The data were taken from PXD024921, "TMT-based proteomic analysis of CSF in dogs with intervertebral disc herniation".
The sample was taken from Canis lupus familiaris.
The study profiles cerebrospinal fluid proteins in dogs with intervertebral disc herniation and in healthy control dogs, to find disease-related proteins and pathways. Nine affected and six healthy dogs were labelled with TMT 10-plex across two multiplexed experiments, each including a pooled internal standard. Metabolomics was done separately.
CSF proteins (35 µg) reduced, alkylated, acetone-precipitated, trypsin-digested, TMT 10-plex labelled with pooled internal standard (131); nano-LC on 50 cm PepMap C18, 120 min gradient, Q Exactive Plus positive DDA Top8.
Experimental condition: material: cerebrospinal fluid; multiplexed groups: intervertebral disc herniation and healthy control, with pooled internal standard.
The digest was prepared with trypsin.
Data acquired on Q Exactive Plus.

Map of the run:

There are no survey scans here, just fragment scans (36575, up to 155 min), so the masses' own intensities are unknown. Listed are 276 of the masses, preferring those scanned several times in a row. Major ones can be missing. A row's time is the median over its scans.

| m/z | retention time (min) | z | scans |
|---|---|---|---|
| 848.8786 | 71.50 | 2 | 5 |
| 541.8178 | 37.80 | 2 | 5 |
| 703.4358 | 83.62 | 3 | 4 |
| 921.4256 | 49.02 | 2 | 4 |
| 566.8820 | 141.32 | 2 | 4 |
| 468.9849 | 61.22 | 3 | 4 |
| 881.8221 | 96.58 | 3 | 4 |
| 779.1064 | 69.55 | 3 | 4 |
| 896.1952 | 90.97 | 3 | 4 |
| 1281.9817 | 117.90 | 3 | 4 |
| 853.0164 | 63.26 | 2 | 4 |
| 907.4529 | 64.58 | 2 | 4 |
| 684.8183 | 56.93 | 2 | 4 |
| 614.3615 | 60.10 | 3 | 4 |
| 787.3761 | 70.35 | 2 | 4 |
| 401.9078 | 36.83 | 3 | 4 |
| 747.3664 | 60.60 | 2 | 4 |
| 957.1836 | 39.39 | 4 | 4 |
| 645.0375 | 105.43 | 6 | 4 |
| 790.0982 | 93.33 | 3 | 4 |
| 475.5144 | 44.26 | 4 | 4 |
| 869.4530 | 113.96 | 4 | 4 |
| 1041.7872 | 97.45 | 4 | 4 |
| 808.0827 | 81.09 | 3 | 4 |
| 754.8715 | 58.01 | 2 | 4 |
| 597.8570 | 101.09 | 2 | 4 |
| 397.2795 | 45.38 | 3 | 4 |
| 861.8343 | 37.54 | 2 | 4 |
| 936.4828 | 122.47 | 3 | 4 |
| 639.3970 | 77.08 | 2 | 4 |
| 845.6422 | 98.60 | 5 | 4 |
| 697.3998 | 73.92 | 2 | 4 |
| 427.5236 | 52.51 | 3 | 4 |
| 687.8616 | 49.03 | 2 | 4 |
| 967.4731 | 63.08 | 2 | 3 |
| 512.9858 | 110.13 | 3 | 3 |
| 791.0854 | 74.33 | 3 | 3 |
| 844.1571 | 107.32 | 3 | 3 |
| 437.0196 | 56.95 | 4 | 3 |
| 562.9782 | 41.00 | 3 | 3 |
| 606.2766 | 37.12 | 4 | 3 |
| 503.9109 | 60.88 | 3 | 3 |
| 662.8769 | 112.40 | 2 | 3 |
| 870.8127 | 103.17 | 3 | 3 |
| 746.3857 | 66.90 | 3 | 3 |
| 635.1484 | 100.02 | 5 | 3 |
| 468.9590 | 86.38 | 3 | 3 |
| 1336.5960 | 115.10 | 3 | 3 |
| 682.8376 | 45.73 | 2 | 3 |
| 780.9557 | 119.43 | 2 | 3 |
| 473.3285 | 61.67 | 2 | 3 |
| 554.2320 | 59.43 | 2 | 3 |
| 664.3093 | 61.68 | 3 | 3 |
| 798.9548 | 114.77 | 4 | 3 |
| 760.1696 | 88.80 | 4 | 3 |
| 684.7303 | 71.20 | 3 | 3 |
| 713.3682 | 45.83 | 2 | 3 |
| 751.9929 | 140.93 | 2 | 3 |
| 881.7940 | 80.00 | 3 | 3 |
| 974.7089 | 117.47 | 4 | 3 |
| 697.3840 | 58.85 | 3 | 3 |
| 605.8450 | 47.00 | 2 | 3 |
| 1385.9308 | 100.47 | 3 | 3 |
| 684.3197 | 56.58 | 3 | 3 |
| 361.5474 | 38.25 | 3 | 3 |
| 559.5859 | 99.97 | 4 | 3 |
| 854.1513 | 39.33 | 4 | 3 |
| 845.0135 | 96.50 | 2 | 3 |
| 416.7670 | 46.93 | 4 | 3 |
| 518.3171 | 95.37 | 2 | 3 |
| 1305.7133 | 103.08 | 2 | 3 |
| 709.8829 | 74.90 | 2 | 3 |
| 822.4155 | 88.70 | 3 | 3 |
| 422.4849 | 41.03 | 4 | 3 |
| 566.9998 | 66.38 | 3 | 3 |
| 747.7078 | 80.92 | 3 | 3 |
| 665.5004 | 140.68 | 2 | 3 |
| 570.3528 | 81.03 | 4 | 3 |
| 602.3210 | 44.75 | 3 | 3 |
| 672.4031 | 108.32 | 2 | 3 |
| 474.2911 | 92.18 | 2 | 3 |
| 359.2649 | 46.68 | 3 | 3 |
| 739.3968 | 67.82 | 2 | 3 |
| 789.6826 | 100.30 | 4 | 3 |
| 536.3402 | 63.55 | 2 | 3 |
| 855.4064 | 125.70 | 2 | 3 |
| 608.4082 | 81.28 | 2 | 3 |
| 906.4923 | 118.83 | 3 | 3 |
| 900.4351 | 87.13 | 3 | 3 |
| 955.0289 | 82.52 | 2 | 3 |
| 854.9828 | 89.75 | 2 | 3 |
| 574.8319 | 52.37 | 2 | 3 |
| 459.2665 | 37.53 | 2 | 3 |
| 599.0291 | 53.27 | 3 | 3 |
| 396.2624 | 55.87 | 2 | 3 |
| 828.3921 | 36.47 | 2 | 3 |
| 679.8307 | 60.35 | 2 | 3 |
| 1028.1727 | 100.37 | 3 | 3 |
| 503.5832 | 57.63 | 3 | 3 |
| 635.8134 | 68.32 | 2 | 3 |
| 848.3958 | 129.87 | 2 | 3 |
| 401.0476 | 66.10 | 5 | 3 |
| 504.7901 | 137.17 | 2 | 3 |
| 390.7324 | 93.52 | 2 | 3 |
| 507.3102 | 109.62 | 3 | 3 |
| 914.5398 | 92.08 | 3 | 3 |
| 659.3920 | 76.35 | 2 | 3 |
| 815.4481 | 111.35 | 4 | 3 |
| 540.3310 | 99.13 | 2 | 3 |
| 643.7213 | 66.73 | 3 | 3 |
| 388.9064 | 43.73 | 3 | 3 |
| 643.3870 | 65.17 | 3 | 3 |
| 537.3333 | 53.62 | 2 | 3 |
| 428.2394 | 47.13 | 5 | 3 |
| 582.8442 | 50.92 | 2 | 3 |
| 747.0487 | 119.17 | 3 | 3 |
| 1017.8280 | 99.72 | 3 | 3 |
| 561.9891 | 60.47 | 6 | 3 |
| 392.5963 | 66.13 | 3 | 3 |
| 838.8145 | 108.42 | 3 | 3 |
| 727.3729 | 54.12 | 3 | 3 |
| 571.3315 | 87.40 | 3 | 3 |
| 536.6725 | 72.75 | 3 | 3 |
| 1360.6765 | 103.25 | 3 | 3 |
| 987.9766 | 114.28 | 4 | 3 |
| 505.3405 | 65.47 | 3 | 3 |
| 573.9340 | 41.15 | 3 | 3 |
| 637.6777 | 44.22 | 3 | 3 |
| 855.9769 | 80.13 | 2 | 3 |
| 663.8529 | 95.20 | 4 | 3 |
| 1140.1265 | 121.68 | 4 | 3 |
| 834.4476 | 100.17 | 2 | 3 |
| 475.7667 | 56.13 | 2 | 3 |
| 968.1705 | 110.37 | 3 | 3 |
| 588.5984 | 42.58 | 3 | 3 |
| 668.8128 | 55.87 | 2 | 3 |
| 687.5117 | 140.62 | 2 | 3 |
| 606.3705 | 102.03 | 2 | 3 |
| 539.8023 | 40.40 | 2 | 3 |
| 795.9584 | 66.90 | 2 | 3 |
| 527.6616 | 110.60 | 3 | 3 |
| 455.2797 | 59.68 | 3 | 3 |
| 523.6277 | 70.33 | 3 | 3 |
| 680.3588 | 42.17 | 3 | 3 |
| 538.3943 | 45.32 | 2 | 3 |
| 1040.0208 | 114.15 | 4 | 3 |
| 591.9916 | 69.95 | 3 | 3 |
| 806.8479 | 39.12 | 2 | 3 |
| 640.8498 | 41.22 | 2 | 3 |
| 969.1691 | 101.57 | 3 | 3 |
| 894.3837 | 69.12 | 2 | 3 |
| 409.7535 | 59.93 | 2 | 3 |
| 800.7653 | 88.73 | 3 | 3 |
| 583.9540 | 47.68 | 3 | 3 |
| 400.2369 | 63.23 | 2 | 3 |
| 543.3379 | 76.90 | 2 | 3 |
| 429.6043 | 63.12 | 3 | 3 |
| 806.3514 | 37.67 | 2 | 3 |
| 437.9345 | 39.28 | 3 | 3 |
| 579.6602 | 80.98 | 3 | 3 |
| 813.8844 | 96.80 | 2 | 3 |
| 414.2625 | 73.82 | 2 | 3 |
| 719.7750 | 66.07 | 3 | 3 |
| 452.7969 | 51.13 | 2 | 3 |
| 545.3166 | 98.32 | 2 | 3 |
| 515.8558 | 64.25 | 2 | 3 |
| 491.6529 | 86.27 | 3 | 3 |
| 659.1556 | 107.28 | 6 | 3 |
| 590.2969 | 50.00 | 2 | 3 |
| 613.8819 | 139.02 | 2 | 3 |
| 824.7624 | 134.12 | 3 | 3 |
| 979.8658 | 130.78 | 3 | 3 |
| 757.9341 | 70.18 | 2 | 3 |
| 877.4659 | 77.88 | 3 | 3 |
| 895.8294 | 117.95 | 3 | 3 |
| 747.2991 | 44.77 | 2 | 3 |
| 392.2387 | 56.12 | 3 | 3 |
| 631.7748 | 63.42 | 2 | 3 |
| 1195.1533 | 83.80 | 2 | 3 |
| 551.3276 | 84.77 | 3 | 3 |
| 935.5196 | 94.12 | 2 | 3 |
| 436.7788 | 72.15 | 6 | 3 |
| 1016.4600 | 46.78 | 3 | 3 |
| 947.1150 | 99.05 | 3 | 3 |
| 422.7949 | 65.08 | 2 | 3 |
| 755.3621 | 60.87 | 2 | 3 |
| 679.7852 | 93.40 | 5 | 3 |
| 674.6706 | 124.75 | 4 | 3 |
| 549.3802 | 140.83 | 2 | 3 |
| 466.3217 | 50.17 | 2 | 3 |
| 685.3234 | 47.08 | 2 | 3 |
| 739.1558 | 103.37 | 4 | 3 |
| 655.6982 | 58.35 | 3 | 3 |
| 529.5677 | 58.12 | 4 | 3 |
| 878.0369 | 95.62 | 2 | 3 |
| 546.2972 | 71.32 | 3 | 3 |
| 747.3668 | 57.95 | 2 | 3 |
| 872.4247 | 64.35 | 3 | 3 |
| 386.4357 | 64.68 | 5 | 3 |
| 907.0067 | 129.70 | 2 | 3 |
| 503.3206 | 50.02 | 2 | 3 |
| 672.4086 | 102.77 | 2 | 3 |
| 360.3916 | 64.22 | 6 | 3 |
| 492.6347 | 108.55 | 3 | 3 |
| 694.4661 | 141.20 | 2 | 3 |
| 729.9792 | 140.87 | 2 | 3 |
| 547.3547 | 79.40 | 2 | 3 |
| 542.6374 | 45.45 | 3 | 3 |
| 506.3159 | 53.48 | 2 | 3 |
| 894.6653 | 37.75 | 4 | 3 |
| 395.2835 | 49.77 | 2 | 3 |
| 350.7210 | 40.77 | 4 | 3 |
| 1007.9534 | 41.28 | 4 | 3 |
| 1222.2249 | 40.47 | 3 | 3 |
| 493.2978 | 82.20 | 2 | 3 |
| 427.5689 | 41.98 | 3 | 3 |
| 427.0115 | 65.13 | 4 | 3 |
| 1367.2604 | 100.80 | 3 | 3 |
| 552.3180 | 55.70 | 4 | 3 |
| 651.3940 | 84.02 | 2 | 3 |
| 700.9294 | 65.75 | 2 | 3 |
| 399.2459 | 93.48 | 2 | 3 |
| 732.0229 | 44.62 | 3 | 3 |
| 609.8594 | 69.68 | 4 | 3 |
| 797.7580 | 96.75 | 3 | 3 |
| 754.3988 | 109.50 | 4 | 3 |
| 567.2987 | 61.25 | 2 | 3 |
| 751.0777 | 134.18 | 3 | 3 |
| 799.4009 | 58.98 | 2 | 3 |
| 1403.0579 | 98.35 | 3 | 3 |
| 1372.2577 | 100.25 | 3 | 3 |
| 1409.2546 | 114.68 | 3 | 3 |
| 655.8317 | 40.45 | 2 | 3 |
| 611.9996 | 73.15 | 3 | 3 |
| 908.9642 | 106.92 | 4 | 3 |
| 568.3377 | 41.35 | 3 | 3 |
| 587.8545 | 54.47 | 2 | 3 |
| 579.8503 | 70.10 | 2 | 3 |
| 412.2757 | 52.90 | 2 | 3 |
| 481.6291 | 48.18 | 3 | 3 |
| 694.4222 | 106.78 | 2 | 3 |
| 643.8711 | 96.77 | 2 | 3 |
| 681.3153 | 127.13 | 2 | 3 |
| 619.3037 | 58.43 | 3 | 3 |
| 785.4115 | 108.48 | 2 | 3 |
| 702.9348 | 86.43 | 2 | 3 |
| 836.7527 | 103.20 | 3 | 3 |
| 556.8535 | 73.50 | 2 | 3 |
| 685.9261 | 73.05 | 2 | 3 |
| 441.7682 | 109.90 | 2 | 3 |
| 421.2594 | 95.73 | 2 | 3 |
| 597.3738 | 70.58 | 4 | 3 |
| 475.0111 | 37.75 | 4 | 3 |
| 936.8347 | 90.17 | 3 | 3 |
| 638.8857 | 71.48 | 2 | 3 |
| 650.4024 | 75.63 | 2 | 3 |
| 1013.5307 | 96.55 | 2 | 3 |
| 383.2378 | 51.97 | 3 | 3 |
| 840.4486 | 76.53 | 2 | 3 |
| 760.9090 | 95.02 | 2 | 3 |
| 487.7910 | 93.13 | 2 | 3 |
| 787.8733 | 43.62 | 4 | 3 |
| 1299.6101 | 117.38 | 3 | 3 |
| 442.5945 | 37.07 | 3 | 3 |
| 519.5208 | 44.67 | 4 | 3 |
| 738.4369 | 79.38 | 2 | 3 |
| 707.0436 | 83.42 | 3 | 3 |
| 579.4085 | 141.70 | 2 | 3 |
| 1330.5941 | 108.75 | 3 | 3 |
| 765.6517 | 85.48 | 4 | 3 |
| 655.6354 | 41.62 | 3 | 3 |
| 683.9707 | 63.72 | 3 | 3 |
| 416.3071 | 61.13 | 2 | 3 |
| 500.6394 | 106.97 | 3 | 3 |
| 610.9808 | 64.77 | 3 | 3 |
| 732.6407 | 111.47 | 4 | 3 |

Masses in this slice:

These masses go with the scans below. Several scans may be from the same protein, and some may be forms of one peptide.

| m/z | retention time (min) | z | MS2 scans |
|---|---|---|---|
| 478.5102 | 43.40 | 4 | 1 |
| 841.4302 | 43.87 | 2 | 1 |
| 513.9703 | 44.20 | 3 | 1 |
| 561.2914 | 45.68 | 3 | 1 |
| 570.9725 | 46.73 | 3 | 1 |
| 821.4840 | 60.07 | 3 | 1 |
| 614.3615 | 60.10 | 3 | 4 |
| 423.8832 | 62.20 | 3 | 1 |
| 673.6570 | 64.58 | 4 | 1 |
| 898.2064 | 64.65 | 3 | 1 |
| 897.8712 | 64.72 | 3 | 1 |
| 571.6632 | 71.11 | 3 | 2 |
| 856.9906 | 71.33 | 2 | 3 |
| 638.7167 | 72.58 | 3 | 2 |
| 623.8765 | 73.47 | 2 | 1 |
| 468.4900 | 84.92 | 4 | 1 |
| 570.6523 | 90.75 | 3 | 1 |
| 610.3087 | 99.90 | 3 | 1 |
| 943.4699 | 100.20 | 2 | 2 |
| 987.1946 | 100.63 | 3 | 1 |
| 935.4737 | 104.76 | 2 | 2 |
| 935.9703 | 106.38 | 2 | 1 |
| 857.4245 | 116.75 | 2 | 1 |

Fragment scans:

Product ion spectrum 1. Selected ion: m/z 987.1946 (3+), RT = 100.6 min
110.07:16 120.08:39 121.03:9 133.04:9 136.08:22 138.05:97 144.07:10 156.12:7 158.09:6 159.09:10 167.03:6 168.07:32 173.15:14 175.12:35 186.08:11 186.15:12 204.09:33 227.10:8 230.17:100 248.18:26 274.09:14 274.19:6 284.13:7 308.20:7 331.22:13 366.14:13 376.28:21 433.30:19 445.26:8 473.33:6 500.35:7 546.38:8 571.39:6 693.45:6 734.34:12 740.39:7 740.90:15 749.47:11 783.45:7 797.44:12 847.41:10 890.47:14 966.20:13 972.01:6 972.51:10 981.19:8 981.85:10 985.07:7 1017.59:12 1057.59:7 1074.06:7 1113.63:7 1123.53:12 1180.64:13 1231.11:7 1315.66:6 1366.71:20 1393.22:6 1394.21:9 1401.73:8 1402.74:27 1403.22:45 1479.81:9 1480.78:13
Fragment assignments: 175.12 = y1 | 274.19 = y2 | 500.35 = y4 | 571.39 = y5 | 1017.59 = y9 | 1180.64 = y10 | 1366.71 = y12 | 1479.81 = y13 | 740.39 = y13^2 | 1113.63 = y17^2 | 331.22 = b1 | 445.26 = b2 | 734.34 = b4 | 847.41 = b5 | 1123.53 = b7 | 1480.78 = b8 | 740.90 = b8^2 | 797.44 = b9^2 | 890.47 = b11^2 | 972.01 = b12^2 | 1074.06 = b14^2 | 1393.22 = b20^2 | 158.09 = y1-NH3 | 981.19 = parent-H2O^3 | 120.08 = imm(F) | 133.04 = imm(C(cam)) | 136.08 = imm(Y) | 230.17 = cleaved tag | 972.51 = b12^2 13C
Candidates:
  [TMT6plex]-TNC[Carbamidomethyl]ELFEK[TMT6plex]LGEYGFQNALLVR (high, 99%)

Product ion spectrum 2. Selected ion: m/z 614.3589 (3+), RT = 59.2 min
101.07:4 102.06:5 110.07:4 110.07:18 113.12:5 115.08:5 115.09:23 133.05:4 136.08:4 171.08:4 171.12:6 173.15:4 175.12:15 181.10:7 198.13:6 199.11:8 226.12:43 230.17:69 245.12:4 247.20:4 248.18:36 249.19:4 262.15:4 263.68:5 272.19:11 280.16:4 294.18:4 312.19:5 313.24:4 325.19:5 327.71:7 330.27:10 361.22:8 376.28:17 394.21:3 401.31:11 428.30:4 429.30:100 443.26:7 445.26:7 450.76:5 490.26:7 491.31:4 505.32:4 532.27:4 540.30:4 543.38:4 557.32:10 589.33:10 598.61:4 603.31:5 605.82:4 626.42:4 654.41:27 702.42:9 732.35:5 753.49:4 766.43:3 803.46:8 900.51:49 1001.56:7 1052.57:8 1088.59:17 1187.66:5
Fragment assignments: 175.12 = y1 | 262.15 = y2 | 361.22 = y3 | 490.26 = y4 | 589.33 = y5 | 702.42 = y6 | 803.46 = y7 | 900.51 = y8 | 450.76 = y8^2 | 1001.56 = y9 | 1088.59 = y10 | 1187.66 = y11 | 429.30 = b2 | 263.68 = b3^2 | 654.41 = b4 | 327.71 = b4^2 | 753.49 = b5 | 245.12 = y2-NH3 | 330.27 = a1 | 401.31 = a2 | 626.42 = a4 | 199.11 = internal TP | 226.12 = internal PQ | 294.18 = internal PTL-H2O | 312.19 = internal PTL | 325.19 = internal PQV | 540.30 = internal PTLVE | 230.17 = cleaved tag
Candidates:
  K[TMT6plex]APQVSTPTLVEVSR (fairly high, 95%)
  [TMT6plex]-KAPQVSTPTLVEVSR (very low, 5%)

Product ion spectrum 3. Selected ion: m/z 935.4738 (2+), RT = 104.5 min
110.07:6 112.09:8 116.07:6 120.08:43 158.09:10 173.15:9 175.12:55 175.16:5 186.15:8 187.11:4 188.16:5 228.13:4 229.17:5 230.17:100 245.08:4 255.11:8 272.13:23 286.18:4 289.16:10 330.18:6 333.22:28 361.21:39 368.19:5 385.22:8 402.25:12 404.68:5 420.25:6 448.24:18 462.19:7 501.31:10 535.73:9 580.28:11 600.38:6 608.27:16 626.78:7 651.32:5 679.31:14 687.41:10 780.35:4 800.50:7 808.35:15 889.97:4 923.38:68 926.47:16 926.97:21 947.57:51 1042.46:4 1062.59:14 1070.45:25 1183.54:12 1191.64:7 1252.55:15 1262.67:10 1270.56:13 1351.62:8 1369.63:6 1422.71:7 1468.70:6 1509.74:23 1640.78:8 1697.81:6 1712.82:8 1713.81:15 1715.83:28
Fragment assignments: 175.12 = y1 | 289.16 = y2 | 402.25 = y3 | 501.31 = y4 | 600.38 = y5 | 687.41 = y6 | 800.50 = y7 | 947.57 = y8 | 1062.59 = y9 | 1191.64 = y10 | 1262.67 = y11 | 1422.71 = y12 | 1509.74 = y13 | 361.21 = b1 | 448.24 = b2 | 608.27 = b3 | 679.31 = b4 | 808.35 = b5 | 923.38 = b6 | 1070.45 = b7 | 1183.54 = b8 | 1270.56 = b9 | 1369.63 = b10 | 1468.70 = b11 | 158.09 = y1-NH3 | 272.13 = y2-NH3 | 385.22 = y3-NH3 | 1252.55 = b9-H2O | 1351.62 = b10-H2O | 333.22 = a1 | 420.25 = a2 | 580.28 = a3 | 651.32 = a4 | 1042.46 = a7 | 926.47 = parent-H2O^2 | 926.97 = parent-NH3^2 | 187.11 = internal SV | 228.13 = internal LN | 245.08 = internal ED | 286.18 = internal SVV | 112.09 = imm(R-NH3) | 120.08 = imm(F) | 230.17 = cleaved tag
Candidates:
  [TMT6plex]-MSC[Carbamidomethyl]AEDFLSVVLNR (high, 99%)

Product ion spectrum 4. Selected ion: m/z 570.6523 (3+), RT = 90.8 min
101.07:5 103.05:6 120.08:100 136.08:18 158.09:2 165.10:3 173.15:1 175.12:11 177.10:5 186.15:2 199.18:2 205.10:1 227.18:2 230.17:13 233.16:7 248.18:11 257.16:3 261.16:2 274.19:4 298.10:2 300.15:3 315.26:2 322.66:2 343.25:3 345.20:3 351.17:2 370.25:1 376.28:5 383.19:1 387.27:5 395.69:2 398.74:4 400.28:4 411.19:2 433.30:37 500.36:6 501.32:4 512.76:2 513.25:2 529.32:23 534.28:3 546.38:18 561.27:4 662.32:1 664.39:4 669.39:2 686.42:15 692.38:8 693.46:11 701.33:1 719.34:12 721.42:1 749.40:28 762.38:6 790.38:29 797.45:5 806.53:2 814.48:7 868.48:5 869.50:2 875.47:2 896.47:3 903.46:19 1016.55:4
Fragment assignments: 175.12 = y1 | 274.19 = y2 | 387.27 = y3 | 500.36 = y4 | 686.42 = y6 | 814.48 = y7 | 343.25 = b1 | 400.28 = b2 | 529.32 = b3 | 692.38 = b4 | 749.40 = b5 | 896.47 = b6 | 158.09 = y1-NH3 | 257.16 = y2-NH3 | 370.25 = y3-NH3 | 669.39 = y6-NH3 | 797.45 = y7-NH3 | 315.26 = a1 | 501.32 = a3 | 664.39 = a4 | 868.48 = a6 | 177.10 = internal GF-CO | 199.18 = internal LL-CO | 205.10 = internal GF | 227.18 = internal LL | 300.15 = internal N[Deamidated]AL | 101.07 = imm(Q) | 120.08 = imm(F) | 136.08 = imm(Y) | 230.17 = cleaved tag
Candidates:
  [TMT6plex]-LGEYGFQN[Deamidated]ALLVR (low, 45%)
  [TMT6plex]-LGEYGFQN[Deamidated]ALIVR (low, 45%)

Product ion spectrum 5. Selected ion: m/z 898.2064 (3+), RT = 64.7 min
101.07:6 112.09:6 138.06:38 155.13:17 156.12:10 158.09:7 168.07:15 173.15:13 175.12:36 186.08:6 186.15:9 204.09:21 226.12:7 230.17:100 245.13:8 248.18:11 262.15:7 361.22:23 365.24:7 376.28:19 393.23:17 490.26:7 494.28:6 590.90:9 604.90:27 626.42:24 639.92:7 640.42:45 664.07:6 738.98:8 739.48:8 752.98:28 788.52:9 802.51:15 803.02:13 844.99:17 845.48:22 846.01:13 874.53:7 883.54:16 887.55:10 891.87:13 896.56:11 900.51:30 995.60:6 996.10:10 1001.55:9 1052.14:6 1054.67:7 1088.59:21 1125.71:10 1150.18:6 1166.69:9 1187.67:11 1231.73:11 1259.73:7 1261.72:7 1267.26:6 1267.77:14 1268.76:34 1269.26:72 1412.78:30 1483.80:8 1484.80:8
Fragment assignments: 175.12 = y1 | 262.15 = y2 | 361.22 = y3 | 490.26 = y4 | 900.51 = y8 | 1001.55 = y9 | 1088.59 = y10 | 1187.67 = y11 | 1412.78 = y13 | 1483.80 = y14 | 1150.18 = y17^2 | 393.23 = b1 | 494.28 = b2 | 604.90 = b4^2 | 640.42 = b5^2 | 752.98 = b7^2 | 802.51 = b8^2 | 896.56 = b10^2 | 995.60 = b12^2 | 1052.14 = b13^2 | 158.09 = y1-NH3 | 245.13 = y2-NH3 | 887.55 = b10-H2O^2 | 365.24 = a1 | 891.87 = parent-H2O^3 | 101.07 = imm(Q) | 112.09 = imm(R-NH3) | 230.17 = cleaved tag | 996.10 = b12^2 13C | 1484.80 = y14 13C
Candidates:
  [TMT6plex]-YTK[TMT6plex]K[TMT6plex]APQVSTPTLVEVSR isolated at M+1 (high, 99%)

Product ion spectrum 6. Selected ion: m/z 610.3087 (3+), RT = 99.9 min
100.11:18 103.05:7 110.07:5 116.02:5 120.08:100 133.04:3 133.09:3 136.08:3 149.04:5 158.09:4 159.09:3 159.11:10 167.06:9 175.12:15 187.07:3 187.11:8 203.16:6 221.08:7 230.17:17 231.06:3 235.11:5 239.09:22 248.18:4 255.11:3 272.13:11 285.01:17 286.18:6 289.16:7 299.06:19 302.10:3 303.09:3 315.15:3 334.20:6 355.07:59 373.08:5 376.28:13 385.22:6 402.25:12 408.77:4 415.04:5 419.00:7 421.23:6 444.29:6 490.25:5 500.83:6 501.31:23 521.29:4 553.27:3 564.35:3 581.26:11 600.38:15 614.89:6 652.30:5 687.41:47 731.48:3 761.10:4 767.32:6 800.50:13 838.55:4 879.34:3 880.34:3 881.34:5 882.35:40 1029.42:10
Against scan 3, this peptide measures about 41.03 Da lighter. The peaks in common include that scan's y1, y2, y3, y4, y5, y6 and y7. Shifted by that mass: that scan's b5 to 767.32, b6 to 882.35, b7 to 1029.42.
Fragment assignments: 175.12 = y1 | 289.16 = y2 | 402.25 = y3 | 501.31 = y4 | 600.38 = y5 | 687.41 = y6 | 800.50 = y7 | 767.32 = b5 | 882.35 = b6 | 1029.42 = b7 | 158.09 = y1-NH3 | 272.13 = y2-NH3 | 385.22 = y3-NH3 | 159.11 = internal SV-CO | 187.11 = internal SV | 286.18 = internal SVV | 120.08 = imm(F) | 230.17 = cleaved tag
Candidates:
  [TMT6plex]-M[Oxidation]SCAEDFLSVVLNR (high, 99%)

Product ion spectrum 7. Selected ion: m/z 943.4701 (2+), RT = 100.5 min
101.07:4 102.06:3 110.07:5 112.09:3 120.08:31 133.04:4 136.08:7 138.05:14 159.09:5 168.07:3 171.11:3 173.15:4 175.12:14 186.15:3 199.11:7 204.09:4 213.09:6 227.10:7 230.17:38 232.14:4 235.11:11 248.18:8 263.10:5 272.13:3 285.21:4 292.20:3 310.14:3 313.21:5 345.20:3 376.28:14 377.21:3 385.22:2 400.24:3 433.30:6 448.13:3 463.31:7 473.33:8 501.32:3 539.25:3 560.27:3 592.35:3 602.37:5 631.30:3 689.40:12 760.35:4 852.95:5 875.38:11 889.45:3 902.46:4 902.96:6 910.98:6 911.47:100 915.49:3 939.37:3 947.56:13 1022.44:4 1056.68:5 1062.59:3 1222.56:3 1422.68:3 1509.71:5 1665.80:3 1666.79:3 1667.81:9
Against scan 6, this peptide measures about 57.02 Da heavier. The peaks in common include scan 6's y1 and y4. Shifted by that mass: scan 6's b6 to 939.37.
Fragment assignments: 175.12 = y1 | 501.32 = y4 | 947.56 = y8 | 1062.59 = y9 | 1422.68 = y12 | 1509.71 = y13 | 377.21 = b1 | 939.37 = b6 | 272.13 = y2-NH3 | 385.22 = y3-NH3 | 400.24 = b2-CH4SO | 560.27 = b3-CH4SO | 631.30 = b4-CH4SO | 760.35 = b5-CH4SO | 875.38 = b6-CH4SO | 1022.44 = b7-CH4SO | 911.47 = parent-CH4SO^2 | 102.06 = imm(E) | 112.09 = imm(R-NH3) | 120.08 = imm(F) | 133.04 = imm(C(cam)) | 230.17 = cleaved tag
Candidates:
  [TMT6plex]-M[Oxidation]SC[Carbamidomethyl]AEDFLSVVLNR (fairly high, 90%)

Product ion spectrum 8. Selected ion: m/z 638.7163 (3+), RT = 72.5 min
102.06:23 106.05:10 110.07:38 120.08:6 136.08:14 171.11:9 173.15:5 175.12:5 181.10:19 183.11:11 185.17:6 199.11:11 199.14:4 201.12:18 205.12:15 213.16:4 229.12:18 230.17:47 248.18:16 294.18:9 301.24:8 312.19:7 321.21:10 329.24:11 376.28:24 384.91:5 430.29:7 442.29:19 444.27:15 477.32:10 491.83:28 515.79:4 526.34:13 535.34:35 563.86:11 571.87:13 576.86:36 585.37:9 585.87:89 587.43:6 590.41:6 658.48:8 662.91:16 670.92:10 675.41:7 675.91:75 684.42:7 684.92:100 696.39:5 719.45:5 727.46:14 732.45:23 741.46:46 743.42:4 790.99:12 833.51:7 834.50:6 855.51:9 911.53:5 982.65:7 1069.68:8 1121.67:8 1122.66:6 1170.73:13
Fragment assignments: 106.05 = y1 | 205.12 = y2 | 587.43 = b1 | 442.29 = b4^2 | 982.65 = b5 | 491.83 = b5^2 | 1069.68 = b6 | 535.34 = b6^2 | 1170.73 = b7 | 585.87 = b7^2 | 684.92 = b9^2 | 741.46 = b10^2 | 790.99 = b11^2 | 855.51 = b12^2 | 526.34 = b6-H2O^2 | 576.86 = b7-H2O^2 | 675.91 = b9-H2O^2 | 732.45 = b10-H2O^2 | 171.11 = internal TP-CO | 181.10 = internal TP-H2O | 185.17 = internal LV-CO | 199.11 = internal TP | 201.12 = internal VE-CO | 213.16 = internal LV | 229.12 = internal VE | 294.18 = internal PTL-H2O | 312.19 = internal PTL | 102.06 = imm(E) | 230.17 = cleaved tag
Candidates:
  [TMT6plex]-K[TMT6plex]APQVSTPTLVEVS (high, 99%)

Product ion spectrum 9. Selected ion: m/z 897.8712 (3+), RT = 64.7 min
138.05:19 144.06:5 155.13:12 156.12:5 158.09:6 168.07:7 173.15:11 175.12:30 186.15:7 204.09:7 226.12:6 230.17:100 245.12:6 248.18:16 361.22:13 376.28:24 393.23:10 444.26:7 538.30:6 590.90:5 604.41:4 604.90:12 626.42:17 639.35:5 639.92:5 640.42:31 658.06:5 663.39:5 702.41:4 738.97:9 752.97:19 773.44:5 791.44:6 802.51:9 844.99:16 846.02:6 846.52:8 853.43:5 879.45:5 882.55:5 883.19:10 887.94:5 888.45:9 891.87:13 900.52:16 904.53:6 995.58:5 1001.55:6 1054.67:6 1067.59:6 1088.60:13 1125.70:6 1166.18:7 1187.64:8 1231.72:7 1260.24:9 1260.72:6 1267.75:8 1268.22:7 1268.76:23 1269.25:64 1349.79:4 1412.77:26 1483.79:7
Relative to scan 2, this peptide measures about 850.54 Da heavier. The peaks in common include scan 2's y1, y3, y6, y8, y9, y10 and y11. Moved by the same mass, divided by the ion's charge: that scan's b4^2 to 752.97 (b7^2 here).
Fragment assignments: 175.12 = y1 | 361.22 = y3 | 702.41 = y6 | 900.52 = y8 | 1001.55 = y9 | 1088.60 = y10 | 1187.64 = y11 | 1412.77 = y13 | 1483.79 = y14 | 393.23 = b1 | 604.90 = b4^2 | 640.42 = b5^2 | 752.97 = b7^2 | 802.51 = b8^2 | 846.02 = b9^2 | 995.58 = b12^2 | 1166.18 = b15^2 | 158.09 = y1-NH3 | 245.12 = y2-NH3 | 891.87 = parent-H2O^3 | 230.17 = cleaved tag | 846.52 = b9^2 13C
Candidates:
  [TMT6plex]-YTK[TMT6plex]K[TMT6plex]APQVSTPTLVEVSR (high, 99%)

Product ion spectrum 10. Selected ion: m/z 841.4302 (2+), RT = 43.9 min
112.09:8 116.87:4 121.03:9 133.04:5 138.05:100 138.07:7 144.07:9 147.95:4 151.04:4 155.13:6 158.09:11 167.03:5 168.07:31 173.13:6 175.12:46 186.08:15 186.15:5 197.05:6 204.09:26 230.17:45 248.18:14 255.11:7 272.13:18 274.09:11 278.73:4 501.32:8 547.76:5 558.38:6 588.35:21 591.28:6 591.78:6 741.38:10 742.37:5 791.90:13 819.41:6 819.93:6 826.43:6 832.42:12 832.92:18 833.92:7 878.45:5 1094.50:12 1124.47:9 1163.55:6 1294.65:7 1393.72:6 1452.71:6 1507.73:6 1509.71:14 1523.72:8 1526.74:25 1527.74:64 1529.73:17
Fragment assignments: 175.12 = y1 | 501.32 = y4 | 588.35 = y5 | 1124.47 = y9 | 741.38 = y10^2 | 791.90 = y11^2 | 558.38 = b3 | 878.45 = b5 | 1094.50 = b7 | 547.76 = b7^2 | 591.28 = b8^2 | 1294.65 = b9 | 1393.72 = b10 | 1507.73 = b11 | 158.09 = y1-NH3 | 272.13 = y2-NH3 | 1163.55 = b8-H2O | 173.13 = a2 | 832.42 = parent-H2O^2 | 832.92 = parent-NH3^2 | 112.09 = imm(R-NH3) | 133.04 = imm(C(cam)) | 230.17 = cleaved tag | 591.78 = b8^2 13C
Candidates:
  VTK[TMT6plex]C[Carbamidomethyl]C[Carbamidomethyl]SESLVNR (high, 99%)

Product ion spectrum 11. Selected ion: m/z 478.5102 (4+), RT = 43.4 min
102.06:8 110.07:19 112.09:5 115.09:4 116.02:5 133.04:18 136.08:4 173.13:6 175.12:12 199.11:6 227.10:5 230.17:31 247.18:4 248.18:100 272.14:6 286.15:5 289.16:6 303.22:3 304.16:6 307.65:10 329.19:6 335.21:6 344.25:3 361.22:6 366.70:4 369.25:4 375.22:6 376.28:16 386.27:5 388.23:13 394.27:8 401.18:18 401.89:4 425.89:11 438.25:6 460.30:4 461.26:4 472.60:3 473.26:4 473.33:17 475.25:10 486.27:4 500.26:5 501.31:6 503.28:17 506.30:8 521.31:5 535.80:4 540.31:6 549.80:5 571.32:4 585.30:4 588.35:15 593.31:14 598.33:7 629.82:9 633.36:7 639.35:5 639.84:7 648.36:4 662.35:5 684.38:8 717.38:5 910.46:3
Relative to scan 10, the neutral mass is about 229.17 Da heavier. Recurring here: scan 10's y1, y4 and y5. Shifted by that mass, divided by the ion's charge: that scan's b7^2 to 662.35.
Fragment assignments: 175.12 = y1 | 289.16 = y2 | 388.23 = y3 | 501.31 = y4 | 588.35 = y5 | 717.38 = y6 | 394.27 = b3^2 | 662.35 = b7^2 | 272.14 = y2-NH3 | 571.32 = y5-NH3 | 102.06 = imm(E) | 112.09 = imm(R-NH3) | 133.04 = imm(C(cam)) | 230.17 = cleaved tag
Candidates:
  [TMT6plex]-VTK[TMT6plex]C[Carbamidomethyl]C[Carbamidomethyl]SESLVNR (fairly high, 90%)

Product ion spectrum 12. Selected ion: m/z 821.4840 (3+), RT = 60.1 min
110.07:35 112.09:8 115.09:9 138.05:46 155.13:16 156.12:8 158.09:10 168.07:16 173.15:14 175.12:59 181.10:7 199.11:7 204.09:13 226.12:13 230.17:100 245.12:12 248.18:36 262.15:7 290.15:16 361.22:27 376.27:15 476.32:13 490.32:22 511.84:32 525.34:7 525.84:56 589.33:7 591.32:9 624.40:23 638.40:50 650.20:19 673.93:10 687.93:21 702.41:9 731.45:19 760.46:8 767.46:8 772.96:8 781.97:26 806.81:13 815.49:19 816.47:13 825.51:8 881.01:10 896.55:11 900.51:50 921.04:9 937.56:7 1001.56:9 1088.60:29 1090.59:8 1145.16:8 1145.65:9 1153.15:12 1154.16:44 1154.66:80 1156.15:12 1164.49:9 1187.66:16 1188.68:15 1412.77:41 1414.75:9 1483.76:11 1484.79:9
Against scan 9, the neutral mass is about 229.16 Da lighter. Shared peaks include that scan's y1, y3, y6, y8, y9, y10, y11 and y13. Moved by the same mass, divided by the ion's charge: scan 9's b4^2 to 490.32, b5^2 to 525.84, b7^2 to 638.40, b8^2 to 687.93, b9^2 to 731.45.
Fragment assignments: 175.12 = y1 | 262.15 = y2 | 361.22 = y3 | 589.33 = y5 | 702.41 = y6 | 900.51 = y8 | 1001.56 = y9 | 1088.60 = y10 | 1187.66 = y11 | 1412.77 = y13 | 921.04 = y15^2 | 490.32 = b4^2 | 525.84 = b5^2 | 638.40 = b7^2 | 687.93 = b8^2 | 731.45 = b9^2 | 781.97 = b10^2 | 881.01 = b12^2 | 937.56 = b13^2 | 158.09 = y1-NH3 | 245.12 = y2-NH3 | 772.96 = b10-H2O^2 | 815.49 = parent-H2O^3 | 181.10 = internal TP-H2O | 199.11 = internal TP | 226.12 = internal PQ | 112.09 = imm(R-NH3) | 230.17 = cleaved tag
Candidates:
  YTK[TMT6plex]K[TMT6plex]APQVSTPTLVEVSR (high, 99%)

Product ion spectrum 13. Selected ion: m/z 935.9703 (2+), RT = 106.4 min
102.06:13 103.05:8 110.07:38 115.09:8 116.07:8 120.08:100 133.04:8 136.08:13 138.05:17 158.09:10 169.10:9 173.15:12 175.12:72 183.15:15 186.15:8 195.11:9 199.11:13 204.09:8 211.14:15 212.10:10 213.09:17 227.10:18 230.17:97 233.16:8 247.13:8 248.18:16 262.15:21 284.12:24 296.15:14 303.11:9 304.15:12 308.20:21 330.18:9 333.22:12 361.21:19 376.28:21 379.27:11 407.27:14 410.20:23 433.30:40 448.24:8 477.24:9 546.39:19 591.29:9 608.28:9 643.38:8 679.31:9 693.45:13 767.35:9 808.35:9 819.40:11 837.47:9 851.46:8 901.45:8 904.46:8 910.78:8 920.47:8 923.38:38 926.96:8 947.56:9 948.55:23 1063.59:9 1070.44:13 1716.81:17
Against scan 3, the neutral mass is about 0.99 Da heavier. Shared peaks include that scan's b1, b2, b4, b5, b6, b7 and y1. Shifted by that mass: that scan's y8 to 948.55, y9 to 1063.59.
Fragment assignments: 175.12 = y1 | 948.55 = y8 | 1063.59 = y9 | 361.21 = b1 | 448.24 = b2 | 679.31 = b4 | 808.35 = b5 | 923.38 = b6 | 1070.44 = b7 | 158.09 = y1-NH3 | 333.22 = a1 | 926.96 = parent-H2O^2 | 102.06 = imm(E) | 120.08 = imm(F) | 133.04 = imm(C(cam)) | 230.17 = cleaved tag
Candidates:
  [TMT6plex]-MSC[Carbamidomethyl]AEDFLSVVLN[Deamidated]R (fairly high, 95%)

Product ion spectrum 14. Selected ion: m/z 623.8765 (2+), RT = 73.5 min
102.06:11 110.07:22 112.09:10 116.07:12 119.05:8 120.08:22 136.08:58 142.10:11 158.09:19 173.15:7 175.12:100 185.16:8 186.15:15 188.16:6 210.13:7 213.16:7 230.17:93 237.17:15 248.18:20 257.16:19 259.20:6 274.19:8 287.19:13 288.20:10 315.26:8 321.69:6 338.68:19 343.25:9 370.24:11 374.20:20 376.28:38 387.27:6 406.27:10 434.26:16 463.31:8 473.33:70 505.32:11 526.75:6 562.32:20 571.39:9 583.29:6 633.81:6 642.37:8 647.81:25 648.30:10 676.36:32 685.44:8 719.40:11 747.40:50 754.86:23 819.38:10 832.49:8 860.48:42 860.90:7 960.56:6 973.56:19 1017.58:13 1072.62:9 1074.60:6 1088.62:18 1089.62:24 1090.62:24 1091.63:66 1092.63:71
Fragment assignments: 175.12 = y1 | 274.19 = y2 | 387.27 = y3 | 571.39 = y5 | 960.56 = y8 | 287.19 = b1 | 434.26 = b2 | 562.32 = b3 | 676.36 = b4 | 747.40 = b5 | 860.48 = b6 | 973.56 = b7 | 158.09 = y1-NH3 | 257.16 = y2-NH3 | 370.24 = y3-NH3 | 259.20 = a1 | 406.27 = a2 | 719.40 = a5 | 832.49 = a6 | 112.09 = imm(R-NH3) | 120.08 = imm(F) | 230.17 = cleaved tag
Candidates:
  [TMT6plex]-GFQNALLVR (low, 50%)
  [TMT6plex]-GFQNALIVR (low, 50%)

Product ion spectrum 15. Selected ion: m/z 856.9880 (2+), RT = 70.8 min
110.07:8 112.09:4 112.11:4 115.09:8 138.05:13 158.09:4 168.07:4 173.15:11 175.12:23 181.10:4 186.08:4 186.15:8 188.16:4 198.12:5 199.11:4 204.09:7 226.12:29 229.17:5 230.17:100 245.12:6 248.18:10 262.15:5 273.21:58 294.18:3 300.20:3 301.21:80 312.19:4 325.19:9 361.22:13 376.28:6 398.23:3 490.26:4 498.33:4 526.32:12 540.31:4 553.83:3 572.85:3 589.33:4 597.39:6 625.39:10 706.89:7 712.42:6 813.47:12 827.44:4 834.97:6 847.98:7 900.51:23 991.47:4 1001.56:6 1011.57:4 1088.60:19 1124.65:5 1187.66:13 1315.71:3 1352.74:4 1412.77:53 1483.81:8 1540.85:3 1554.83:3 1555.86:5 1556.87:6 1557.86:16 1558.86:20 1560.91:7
Compared with scan 2, this peptide measures about 128.09 Da lighter. Recurring here: that scan's y2, y3, y4, y5, y8, y9, y10 and y11. Shifted by that mass: scan 2's b2 to 301.21 (b1 here), b4 to 526.32 (b3 here), b5 to 625.39 (b4 here).
Fragment assignments: 175.12 = y1 | 262.15 = y2 | 361.22 = y3 | 490.26 = y4 | 589.33 = y5 | 900.51 = y8 | 1001.56 = y9 | 1088.60 = y10 | 1187.66 = y11 | 1315.71 = y12 | 1412.77 = y13 | 706.89 = y13^2 | 301.21 = b1 | 526.32 = b3 | 625.39 = b4 | 712.42 = b5 | 813.47 = b6 | 1011.57 = b8 | 1124.65 = b9 | 158.09 = y1-NH3 | 245.12 = y2-NH3 | 273.21 = a1 | 498.33 = a3 | 597.39 = a4 | 847.98 = parent-H2O^2 | 181.10 = internal TP-H2O | 198.12 = internal PQ-CO | 199.11 = internal TP | 226.12 = internal PQ | 294.18 = internal PTL-H2O | 312.19 = internal PTL | 325.19 = internal PQV | 540.31 = internal PTLVE | 112.09 = imm(R-NH3) | 230.17 = cleaved tag
Candidates:
  [TMT6plex]-APQVSTPTLVEVSR (high, 99%)

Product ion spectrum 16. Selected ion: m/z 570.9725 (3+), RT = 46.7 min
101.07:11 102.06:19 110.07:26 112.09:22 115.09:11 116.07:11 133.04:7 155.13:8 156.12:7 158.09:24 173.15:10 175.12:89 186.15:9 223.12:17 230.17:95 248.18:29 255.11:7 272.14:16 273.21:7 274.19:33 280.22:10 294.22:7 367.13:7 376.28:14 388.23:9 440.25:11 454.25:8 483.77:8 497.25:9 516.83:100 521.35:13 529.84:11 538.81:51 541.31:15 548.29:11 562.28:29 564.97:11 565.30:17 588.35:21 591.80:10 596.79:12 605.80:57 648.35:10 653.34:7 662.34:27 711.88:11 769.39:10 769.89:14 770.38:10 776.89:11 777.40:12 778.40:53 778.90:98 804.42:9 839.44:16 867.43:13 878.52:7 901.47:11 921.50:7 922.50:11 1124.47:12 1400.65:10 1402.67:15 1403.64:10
Compared with scan 10, the neutral mass is about 29.05 Da heavier. Recurring here: scan 10's y1, y5 and y9. Moved by the same mass, divided by the ion's charge: scan 10's b7^2 to 562.28 (b5^2 here), b8^2 to 605.80 (b6^2 here).
Fragment assignments: 175.12 = y1 | 388.23 = y3 | 588.35 = y5 | 804.42 = y7 | 1124.47 = y9 | 294.22 = b1^2 | 454.25 = b3^2 | 562.28 = b5^2 | 605.80 = b6^2 | 662.34 = b7^2 | 711.88 = b8^2 | 158.09 = y1-NH3 | 272.14 = y2-NH3 | 596.79 = b6-H2O^2 | 653.34 = b7-H2O^2 | 564.97 = parent-H2O^3 | 565.30 = parent-NH3^3 | 102.06 = imm(E) | 112.09 = imm(R-NH3) | 133.04 = imm(C(cam)) | 230.17 = cleaved tag
Candidates:
  [TMT6plex]-K[TMT6plex]C[Carbamidomethyl]C[Carbamidomethyl]SESLVNR (high, 99%)

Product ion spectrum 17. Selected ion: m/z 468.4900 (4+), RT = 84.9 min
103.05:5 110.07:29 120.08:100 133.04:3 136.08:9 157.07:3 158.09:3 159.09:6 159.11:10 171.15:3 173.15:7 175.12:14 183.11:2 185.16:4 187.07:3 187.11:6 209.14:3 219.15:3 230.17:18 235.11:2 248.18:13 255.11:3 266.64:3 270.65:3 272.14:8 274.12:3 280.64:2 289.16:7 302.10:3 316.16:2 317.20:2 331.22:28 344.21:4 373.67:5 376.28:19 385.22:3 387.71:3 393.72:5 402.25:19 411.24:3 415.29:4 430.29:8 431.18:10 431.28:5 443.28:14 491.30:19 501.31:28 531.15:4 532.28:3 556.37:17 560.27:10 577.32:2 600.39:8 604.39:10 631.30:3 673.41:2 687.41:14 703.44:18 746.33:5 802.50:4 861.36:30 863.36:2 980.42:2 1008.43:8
Fragment assignments: 175.12 = y1 | 289.16 = y2 | 402.25 = y3 | 501.31 = y4 | 600.39 = y5 | 687.41 = y6 | 344.21 = y6^2 | 158.09 = y1-NH3 | 272.14 = y2-NH3 | 385.22 = y3-NH3 | 120.08 = imm(F) | 133.04 = imm(C(cam)) | 230.17 = cleaved tag
Candidates:
  [TMT6plex]-MSC[Carbamidomethyl]AEDFLSVVLNR isolated at M+1 (fairly high, 90%)

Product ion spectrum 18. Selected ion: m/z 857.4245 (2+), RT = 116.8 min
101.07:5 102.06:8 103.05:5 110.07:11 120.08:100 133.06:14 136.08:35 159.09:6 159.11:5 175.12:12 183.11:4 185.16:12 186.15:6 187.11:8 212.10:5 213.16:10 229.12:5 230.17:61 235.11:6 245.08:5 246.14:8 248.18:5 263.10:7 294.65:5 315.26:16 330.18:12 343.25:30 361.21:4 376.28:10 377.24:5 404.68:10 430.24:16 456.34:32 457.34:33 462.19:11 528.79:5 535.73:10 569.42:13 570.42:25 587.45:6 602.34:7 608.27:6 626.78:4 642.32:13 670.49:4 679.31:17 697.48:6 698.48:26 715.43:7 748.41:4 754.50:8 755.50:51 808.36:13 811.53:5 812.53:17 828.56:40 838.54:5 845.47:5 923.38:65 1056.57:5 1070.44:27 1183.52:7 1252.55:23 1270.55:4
Compared with scan 3, this peptide measures about 156.10 Da lighter. Shared peaks include scan 3's b1, b3, b4, b5, b6, b7, b8 and b9. Shifted by that mass: scan 3's y2 to 133.06 (y1 here), y3 to 246.14 (y2 here).
Fragment assignments: 133.06 = y1 | 246.14 = y2 | 361.21 = b1 | 608.27 = b3 | 679.31 = b4 | 808.36 = b5 | 923.38 = b6 | 1070.44 = b7 | 1183.52 = b8 | 1270.55 = b9 | 229.12 = y2-NH3 | 1252.55 = b9-H2O | 102.06 = imm(E) | 120.08 = imm(F) | 230.17 = cleaved tag
Candidates:
  [TMT6plex]-MSC[Carbamidomethyl]AEDFLSVVLN (high, 99%)

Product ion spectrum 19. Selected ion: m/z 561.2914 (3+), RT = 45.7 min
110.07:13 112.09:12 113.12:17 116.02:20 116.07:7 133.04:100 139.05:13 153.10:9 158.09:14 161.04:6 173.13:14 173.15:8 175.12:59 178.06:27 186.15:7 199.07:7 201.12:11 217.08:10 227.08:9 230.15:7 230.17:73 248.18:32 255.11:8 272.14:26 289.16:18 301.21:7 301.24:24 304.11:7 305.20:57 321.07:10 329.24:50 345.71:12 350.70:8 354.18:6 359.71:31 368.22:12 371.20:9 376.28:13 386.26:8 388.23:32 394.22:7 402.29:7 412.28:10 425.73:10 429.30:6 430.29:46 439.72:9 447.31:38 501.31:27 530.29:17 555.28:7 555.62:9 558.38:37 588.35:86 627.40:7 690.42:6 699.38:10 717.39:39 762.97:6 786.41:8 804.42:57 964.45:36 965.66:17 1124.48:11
Same neutral mass as scan 10, at another charge, but 2 min later. The peaks in common include scan 10's b3, y1, y4, y5 and y9.
Fragment assignments: 175.12 = y1 | 289.16 = y2 | 388.23 = y3 | 501.31 = y4 | 588.35 = y5 | 717.39 = y6 | 804.42 = y7 | 964.45 = y8 | 1124.48 = y9 | 201.12 = b2 | 558.38 = b3 | 359.71 = b4^2 | 439.72 = b5^2 | 158.09 = y1-NH3 | 272.14 = y2-NH3 | 371.20 = y3-NH3 | 699.38 = y6-H2O | 786.41 = y7-H2O | 350.70 = b4-H2O^2 | 173.13 = a2 | 555.28 = parent-H2O^3 | 555.62 = parent-NH3^3 | 199.07 = internal SE-H2O | 217.08 = internal SE | 304.11 = internal SES | 321.07 = internal C[Carbamidomethyl]C[Carbamidomethyl] | 112.09 = imm(R-NH3) | 133.04 = imm(C(cam)) | 230.17 = cleaved tag
Candidates:
  VTK[TMT6plex]C[Carbamidomethyl]C[Carbamidomethyl]SESLVNR (high, 99%)

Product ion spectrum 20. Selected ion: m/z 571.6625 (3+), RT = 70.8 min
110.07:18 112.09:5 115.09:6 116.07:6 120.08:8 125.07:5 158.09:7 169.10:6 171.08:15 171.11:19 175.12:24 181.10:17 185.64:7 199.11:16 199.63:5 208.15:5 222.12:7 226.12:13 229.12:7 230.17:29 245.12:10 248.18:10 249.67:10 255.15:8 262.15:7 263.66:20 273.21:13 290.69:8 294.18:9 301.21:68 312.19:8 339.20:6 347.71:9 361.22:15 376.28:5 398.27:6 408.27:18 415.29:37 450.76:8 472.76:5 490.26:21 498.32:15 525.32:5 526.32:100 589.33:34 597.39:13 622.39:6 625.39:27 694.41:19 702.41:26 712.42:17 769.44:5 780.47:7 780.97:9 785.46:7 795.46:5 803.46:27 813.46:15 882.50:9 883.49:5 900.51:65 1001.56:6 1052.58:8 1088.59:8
The same neutral mass as scan 15, at another charge and at about the same time. Recurring here: that scan's y1, y2, y3, y4, y5, y8, y9 and y10.
Fragment assignments: 175.12 = y1 | 262.15 = y2 | 361.22 = y3 | 490.26 = y4 | 589.33 = y5 | 702.41 = y6 | 803.46 = y7 | 900.51 = y8 | 450.76 = y8^2 | 1001.56 = y9 | 1088.59 = y10 | 301.21 = b1 | 526.32 = b3 | 625.39 = b4 | 712.42 = b5 | 813.46 = b6 | 158.09 = y1-NH3 | 245.12 = y2-NH3 | 882.50 = y8-H2O | 883.49 = y8-NH3 | 694.41 = b5-H2O | 795.46 = b6-H2O | 273.21 = a1 | 498.32 = a3 | 597.39 = a4 | 171.11 = internal TP-CO | 181.10 = internal TP-H2O | 199.11 = internal TP | 226.12 = internal PQ | 229.12 = internal VE | 294.18 = internal PTL-H2O | 312.19 = internal PTL | 112.09 = imm(R-NH3) | 230.17 = cleaved tag
Candidates:
  [TMT6plex]-APQVSTPTLVEVSR (high, 99%)

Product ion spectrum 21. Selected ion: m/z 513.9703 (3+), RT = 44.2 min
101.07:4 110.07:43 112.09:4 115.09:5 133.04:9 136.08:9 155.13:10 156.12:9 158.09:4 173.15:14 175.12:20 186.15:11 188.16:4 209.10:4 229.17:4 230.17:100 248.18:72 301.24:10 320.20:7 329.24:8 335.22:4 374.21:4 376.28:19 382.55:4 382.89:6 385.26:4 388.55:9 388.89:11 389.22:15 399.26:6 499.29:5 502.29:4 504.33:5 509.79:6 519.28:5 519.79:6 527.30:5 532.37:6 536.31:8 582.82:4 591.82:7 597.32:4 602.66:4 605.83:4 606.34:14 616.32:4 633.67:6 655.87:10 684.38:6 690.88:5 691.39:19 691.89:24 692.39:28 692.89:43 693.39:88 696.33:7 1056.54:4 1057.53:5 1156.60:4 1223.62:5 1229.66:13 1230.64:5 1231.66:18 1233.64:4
Fragment assignments: 376.28 = y1 | 536.31 = y2 | 696.33 = y3 | 527.30 = y4^2 | 606.34 = y6^2 | 329.24 = b1 | 582.82 = b6^2 | 519.28 = y2-NH3 | 597.32 = y6-H2O^2 | 301.24 = a1 | 133.04 = imm(C(cam)) | 230.17 = cleaved tag
Candidates:
  [TMT6plex]-VGTK[TMT6plex]C[Carbamidomethyl]C[Carbamidomethyl]K[TMT6plex] (fairly high, 90%)

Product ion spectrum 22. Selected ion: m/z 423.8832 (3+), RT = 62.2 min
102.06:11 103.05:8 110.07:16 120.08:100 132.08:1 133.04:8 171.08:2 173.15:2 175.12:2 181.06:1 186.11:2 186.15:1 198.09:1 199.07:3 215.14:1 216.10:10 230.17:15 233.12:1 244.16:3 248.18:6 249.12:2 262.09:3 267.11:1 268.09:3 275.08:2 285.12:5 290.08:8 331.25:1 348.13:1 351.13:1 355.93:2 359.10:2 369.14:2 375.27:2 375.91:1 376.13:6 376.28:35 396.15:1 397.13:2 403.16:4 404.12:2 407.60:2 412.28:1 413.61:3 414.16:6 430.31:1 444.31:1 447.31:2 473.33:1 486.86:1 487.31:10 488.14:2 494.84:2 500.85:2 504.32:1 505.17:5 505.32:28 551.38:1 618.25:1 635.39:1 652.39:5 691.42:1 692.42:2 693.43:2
Fragment assignments: 376.28 = y1 | 505.32 = y2 | 652.39 = y3 | 216.10 = b2 | 376.13 = b3 | 505.17 = b4 | 618.25 = b5 | 487.31 = y2-H2O | 244.16 = y2-H2O^2 | 198.09 = b2-H2O | 199.07 = b2-NH3 | 359.10 = b3-NH3 | 488.14 = b4-NH3 | 348.13 = a3 | 262.09 = internal C[Carbamidomethyl]E-CO | 275.08 = internal NC[Carbamidomethyl] | 290.08 = internal C[Carbamidomethyl]E | 403.16 = internal C[Carbamidomethyl]EL | 404.12 = internal NC[Carbamidomethyl]E | 102.06 = imm(E) | 120.08 = imm(F) | 133.04 = imm(C(cam)) | 230.17 = cleaved tag
Candidates:
  TNC[Carbamidomethyl]ELFEK[TMT6plex] (high, 99%)

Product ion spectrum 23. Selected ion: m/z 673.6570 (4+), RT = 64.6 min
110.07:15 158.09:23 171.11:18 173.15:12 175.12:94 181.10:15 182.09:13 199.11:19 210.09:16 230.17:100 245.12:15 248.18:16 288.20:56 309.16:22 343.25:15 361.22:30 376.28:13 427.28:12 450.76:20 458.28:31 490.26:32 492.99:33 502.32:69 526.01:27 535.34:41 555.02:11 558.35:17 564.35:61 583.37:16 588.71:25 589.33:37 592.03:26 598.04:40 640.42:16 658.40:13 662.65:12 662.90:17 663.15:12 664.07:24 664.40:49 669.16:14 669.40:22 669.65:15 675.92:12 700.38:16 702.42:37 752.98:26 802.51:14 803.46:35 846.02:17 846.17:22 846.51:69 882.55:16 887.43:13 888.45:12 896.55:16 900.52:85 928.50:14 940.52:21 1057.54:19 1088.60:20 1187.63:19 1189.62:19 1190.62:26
The same neutral mass as scan 9, at another charge and at about the same time. Recurring here: that scan's b7^2, b8^2, b9^2, y1, y3, y6, y8 and y10.
Fragment assignments: 175.12 = y1 | 361.22 = y3 | 490.26 = y4 | 589.33 = y5 | 702.42 = y6 | 803.46 = y7 | 900.52 = y8 | 450.76 = y8^2 | 1088.60 = y10 | 640.42 = b5^2 | 427.28 = b5^3 | 752.98 = b7^2 | 502.32 = b7^3 | 802.51 = b8^2 | 535.34 = b8^3 | 846.02 = b9^2 | 564.35 = b9^3 | 896.55 = b10^2 | 598.04 = b10^3 | 664.07 = b12^3 | 158.09 = y1-NH3 | 245.12 = y2-NH3 | 669.16 = parent-H2O^4 | 669.40 = parent-NH3^4 | 171.11 = internal TP-CO | 181.10 = internal TP-H2O | 199.11 = internal TP | 230.17 = cleaved tag | 669.65 = parent-NH3^4 13C
Candidates:
  [TMT6plex]-YTK[TMT6plex]K[TMT6plex]APQVSTPTLVEVSR (high, 99%)

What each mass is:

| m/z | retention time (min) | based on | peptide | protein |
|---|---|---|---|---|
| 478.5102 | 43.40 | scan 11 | [TMT6plex]-VTK[TMT6plex]C[Carbamidomethyl]C[Carbamidomethyl]SESLVNR | ALB |
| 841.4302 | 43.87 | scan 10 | VTK[TMT6plex]C[Carbamidomethyl]C[Carbamidomethyl]SESLVNR | ALB |
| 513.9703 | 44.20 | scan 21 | [TMT6plex]-VGTK[TMT6plex]C[Carbamidomethyl]C[Carbamidomethyl]K[TMT6plex] | ALB |
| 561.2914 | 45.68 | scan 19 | VTK[TMT6plex]C[Carbamidomethyl]C[Carbamidomethyl]SESLVNR | ALB |
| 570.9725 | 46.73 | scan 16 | [TMT6plex]-K[TMT6plex]C[Carbamidomethyl]C[Carbamidomethyl]SESLVNR | ALB |
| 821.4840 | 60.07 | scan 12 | YTK[TMT6plex]K[TMT6plex]APQVSTPTLVEVSR | ALB |
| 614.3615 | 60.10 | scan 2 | K[TMT6plex]APQVSTPTLVEVSR (site uncertain) | ALB |
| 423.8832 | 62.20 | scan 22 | TNC[Carbamidomethyl]ELFEK[TMT6plex] | ALB |
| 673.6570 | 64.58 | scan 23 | [TMT6plex]-YTK[TMT6plex]K[TMT6plex]APQVSTPTLVEVSR | ALB |
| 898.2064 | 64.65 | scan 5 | [TMT6plex]-YTK[TMT6plex]K[TMT6plex]APQVSTPTLVEVSR isolated at M+1 | ALB |
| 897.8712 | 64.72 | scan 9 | [TMT6plex]-YTK[TMT6plex]K[TMT6plex]APQVSTPTLVEVSR | ALB |
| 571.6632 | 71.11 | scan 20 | [TMT6plex]-APQVSTPTLVEVSR | ALB |
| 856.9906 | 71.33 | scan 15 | [TMT6plex]-APQVSTPTLVEVSR | ALB |
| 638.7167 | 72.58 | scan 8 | [TMT6plex]-K[TMT6plex]APQVSTPTLVEVS | ALB |
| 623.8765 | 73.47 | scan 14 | [TMT6plex]-GFQNALLVR (I or L uncertain) | ALB |
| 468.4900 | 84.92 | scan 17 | [TMT6plex]-MSC[Carbamidomethyl]AEDFLSVVLNR isolated at M+1 | ALB |
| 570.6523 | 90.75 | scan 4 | [TMT6plex]-LGEYGFQN[Deamidated]ALLVR (I or L uncertain) | ALB |
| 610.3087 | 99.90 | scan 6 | [TMT6plex]-M[Oxidation]SCAEDFLSVVLNR | ALB |
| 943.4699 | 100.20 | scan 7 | [TMT6plex]-M[Oxidation]SC[Carbamidomethyl]AEDFLSVVLNR | ALB |
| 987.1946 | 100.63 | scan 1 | [TMT6plex]-TNC[Carbamidomethyl]ELFEK[TMT6plex]LGEYGFQNALLVR | ALB |
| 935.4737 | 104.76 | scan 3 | [TMT6plex]-MSC[Carbamidomethyl]AEDFLSVVLNR | ALB |
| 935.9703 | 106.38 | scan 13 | [TMT6plex]-MSC[Carbamidomethyl]AEDFLSVVLN[Deamidated]R | ALB |
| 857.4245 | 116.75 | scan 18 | [TMT6plex]-MSC[Carbamidomethyl]AEDFLSVVLN | ALB |

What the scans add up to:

- Scans 1, 2, 3, 4, 5, 6, 7, 8, 9, 10, 11, 12, 13, 14, 15, 16, 17, 18, 19, 20, 21, 22 and 23: 13 peptides of Albumin (ALB, P49822). These scans cover residues 414-452, 457-463, 470-483 and 497-508 of its 608 residues.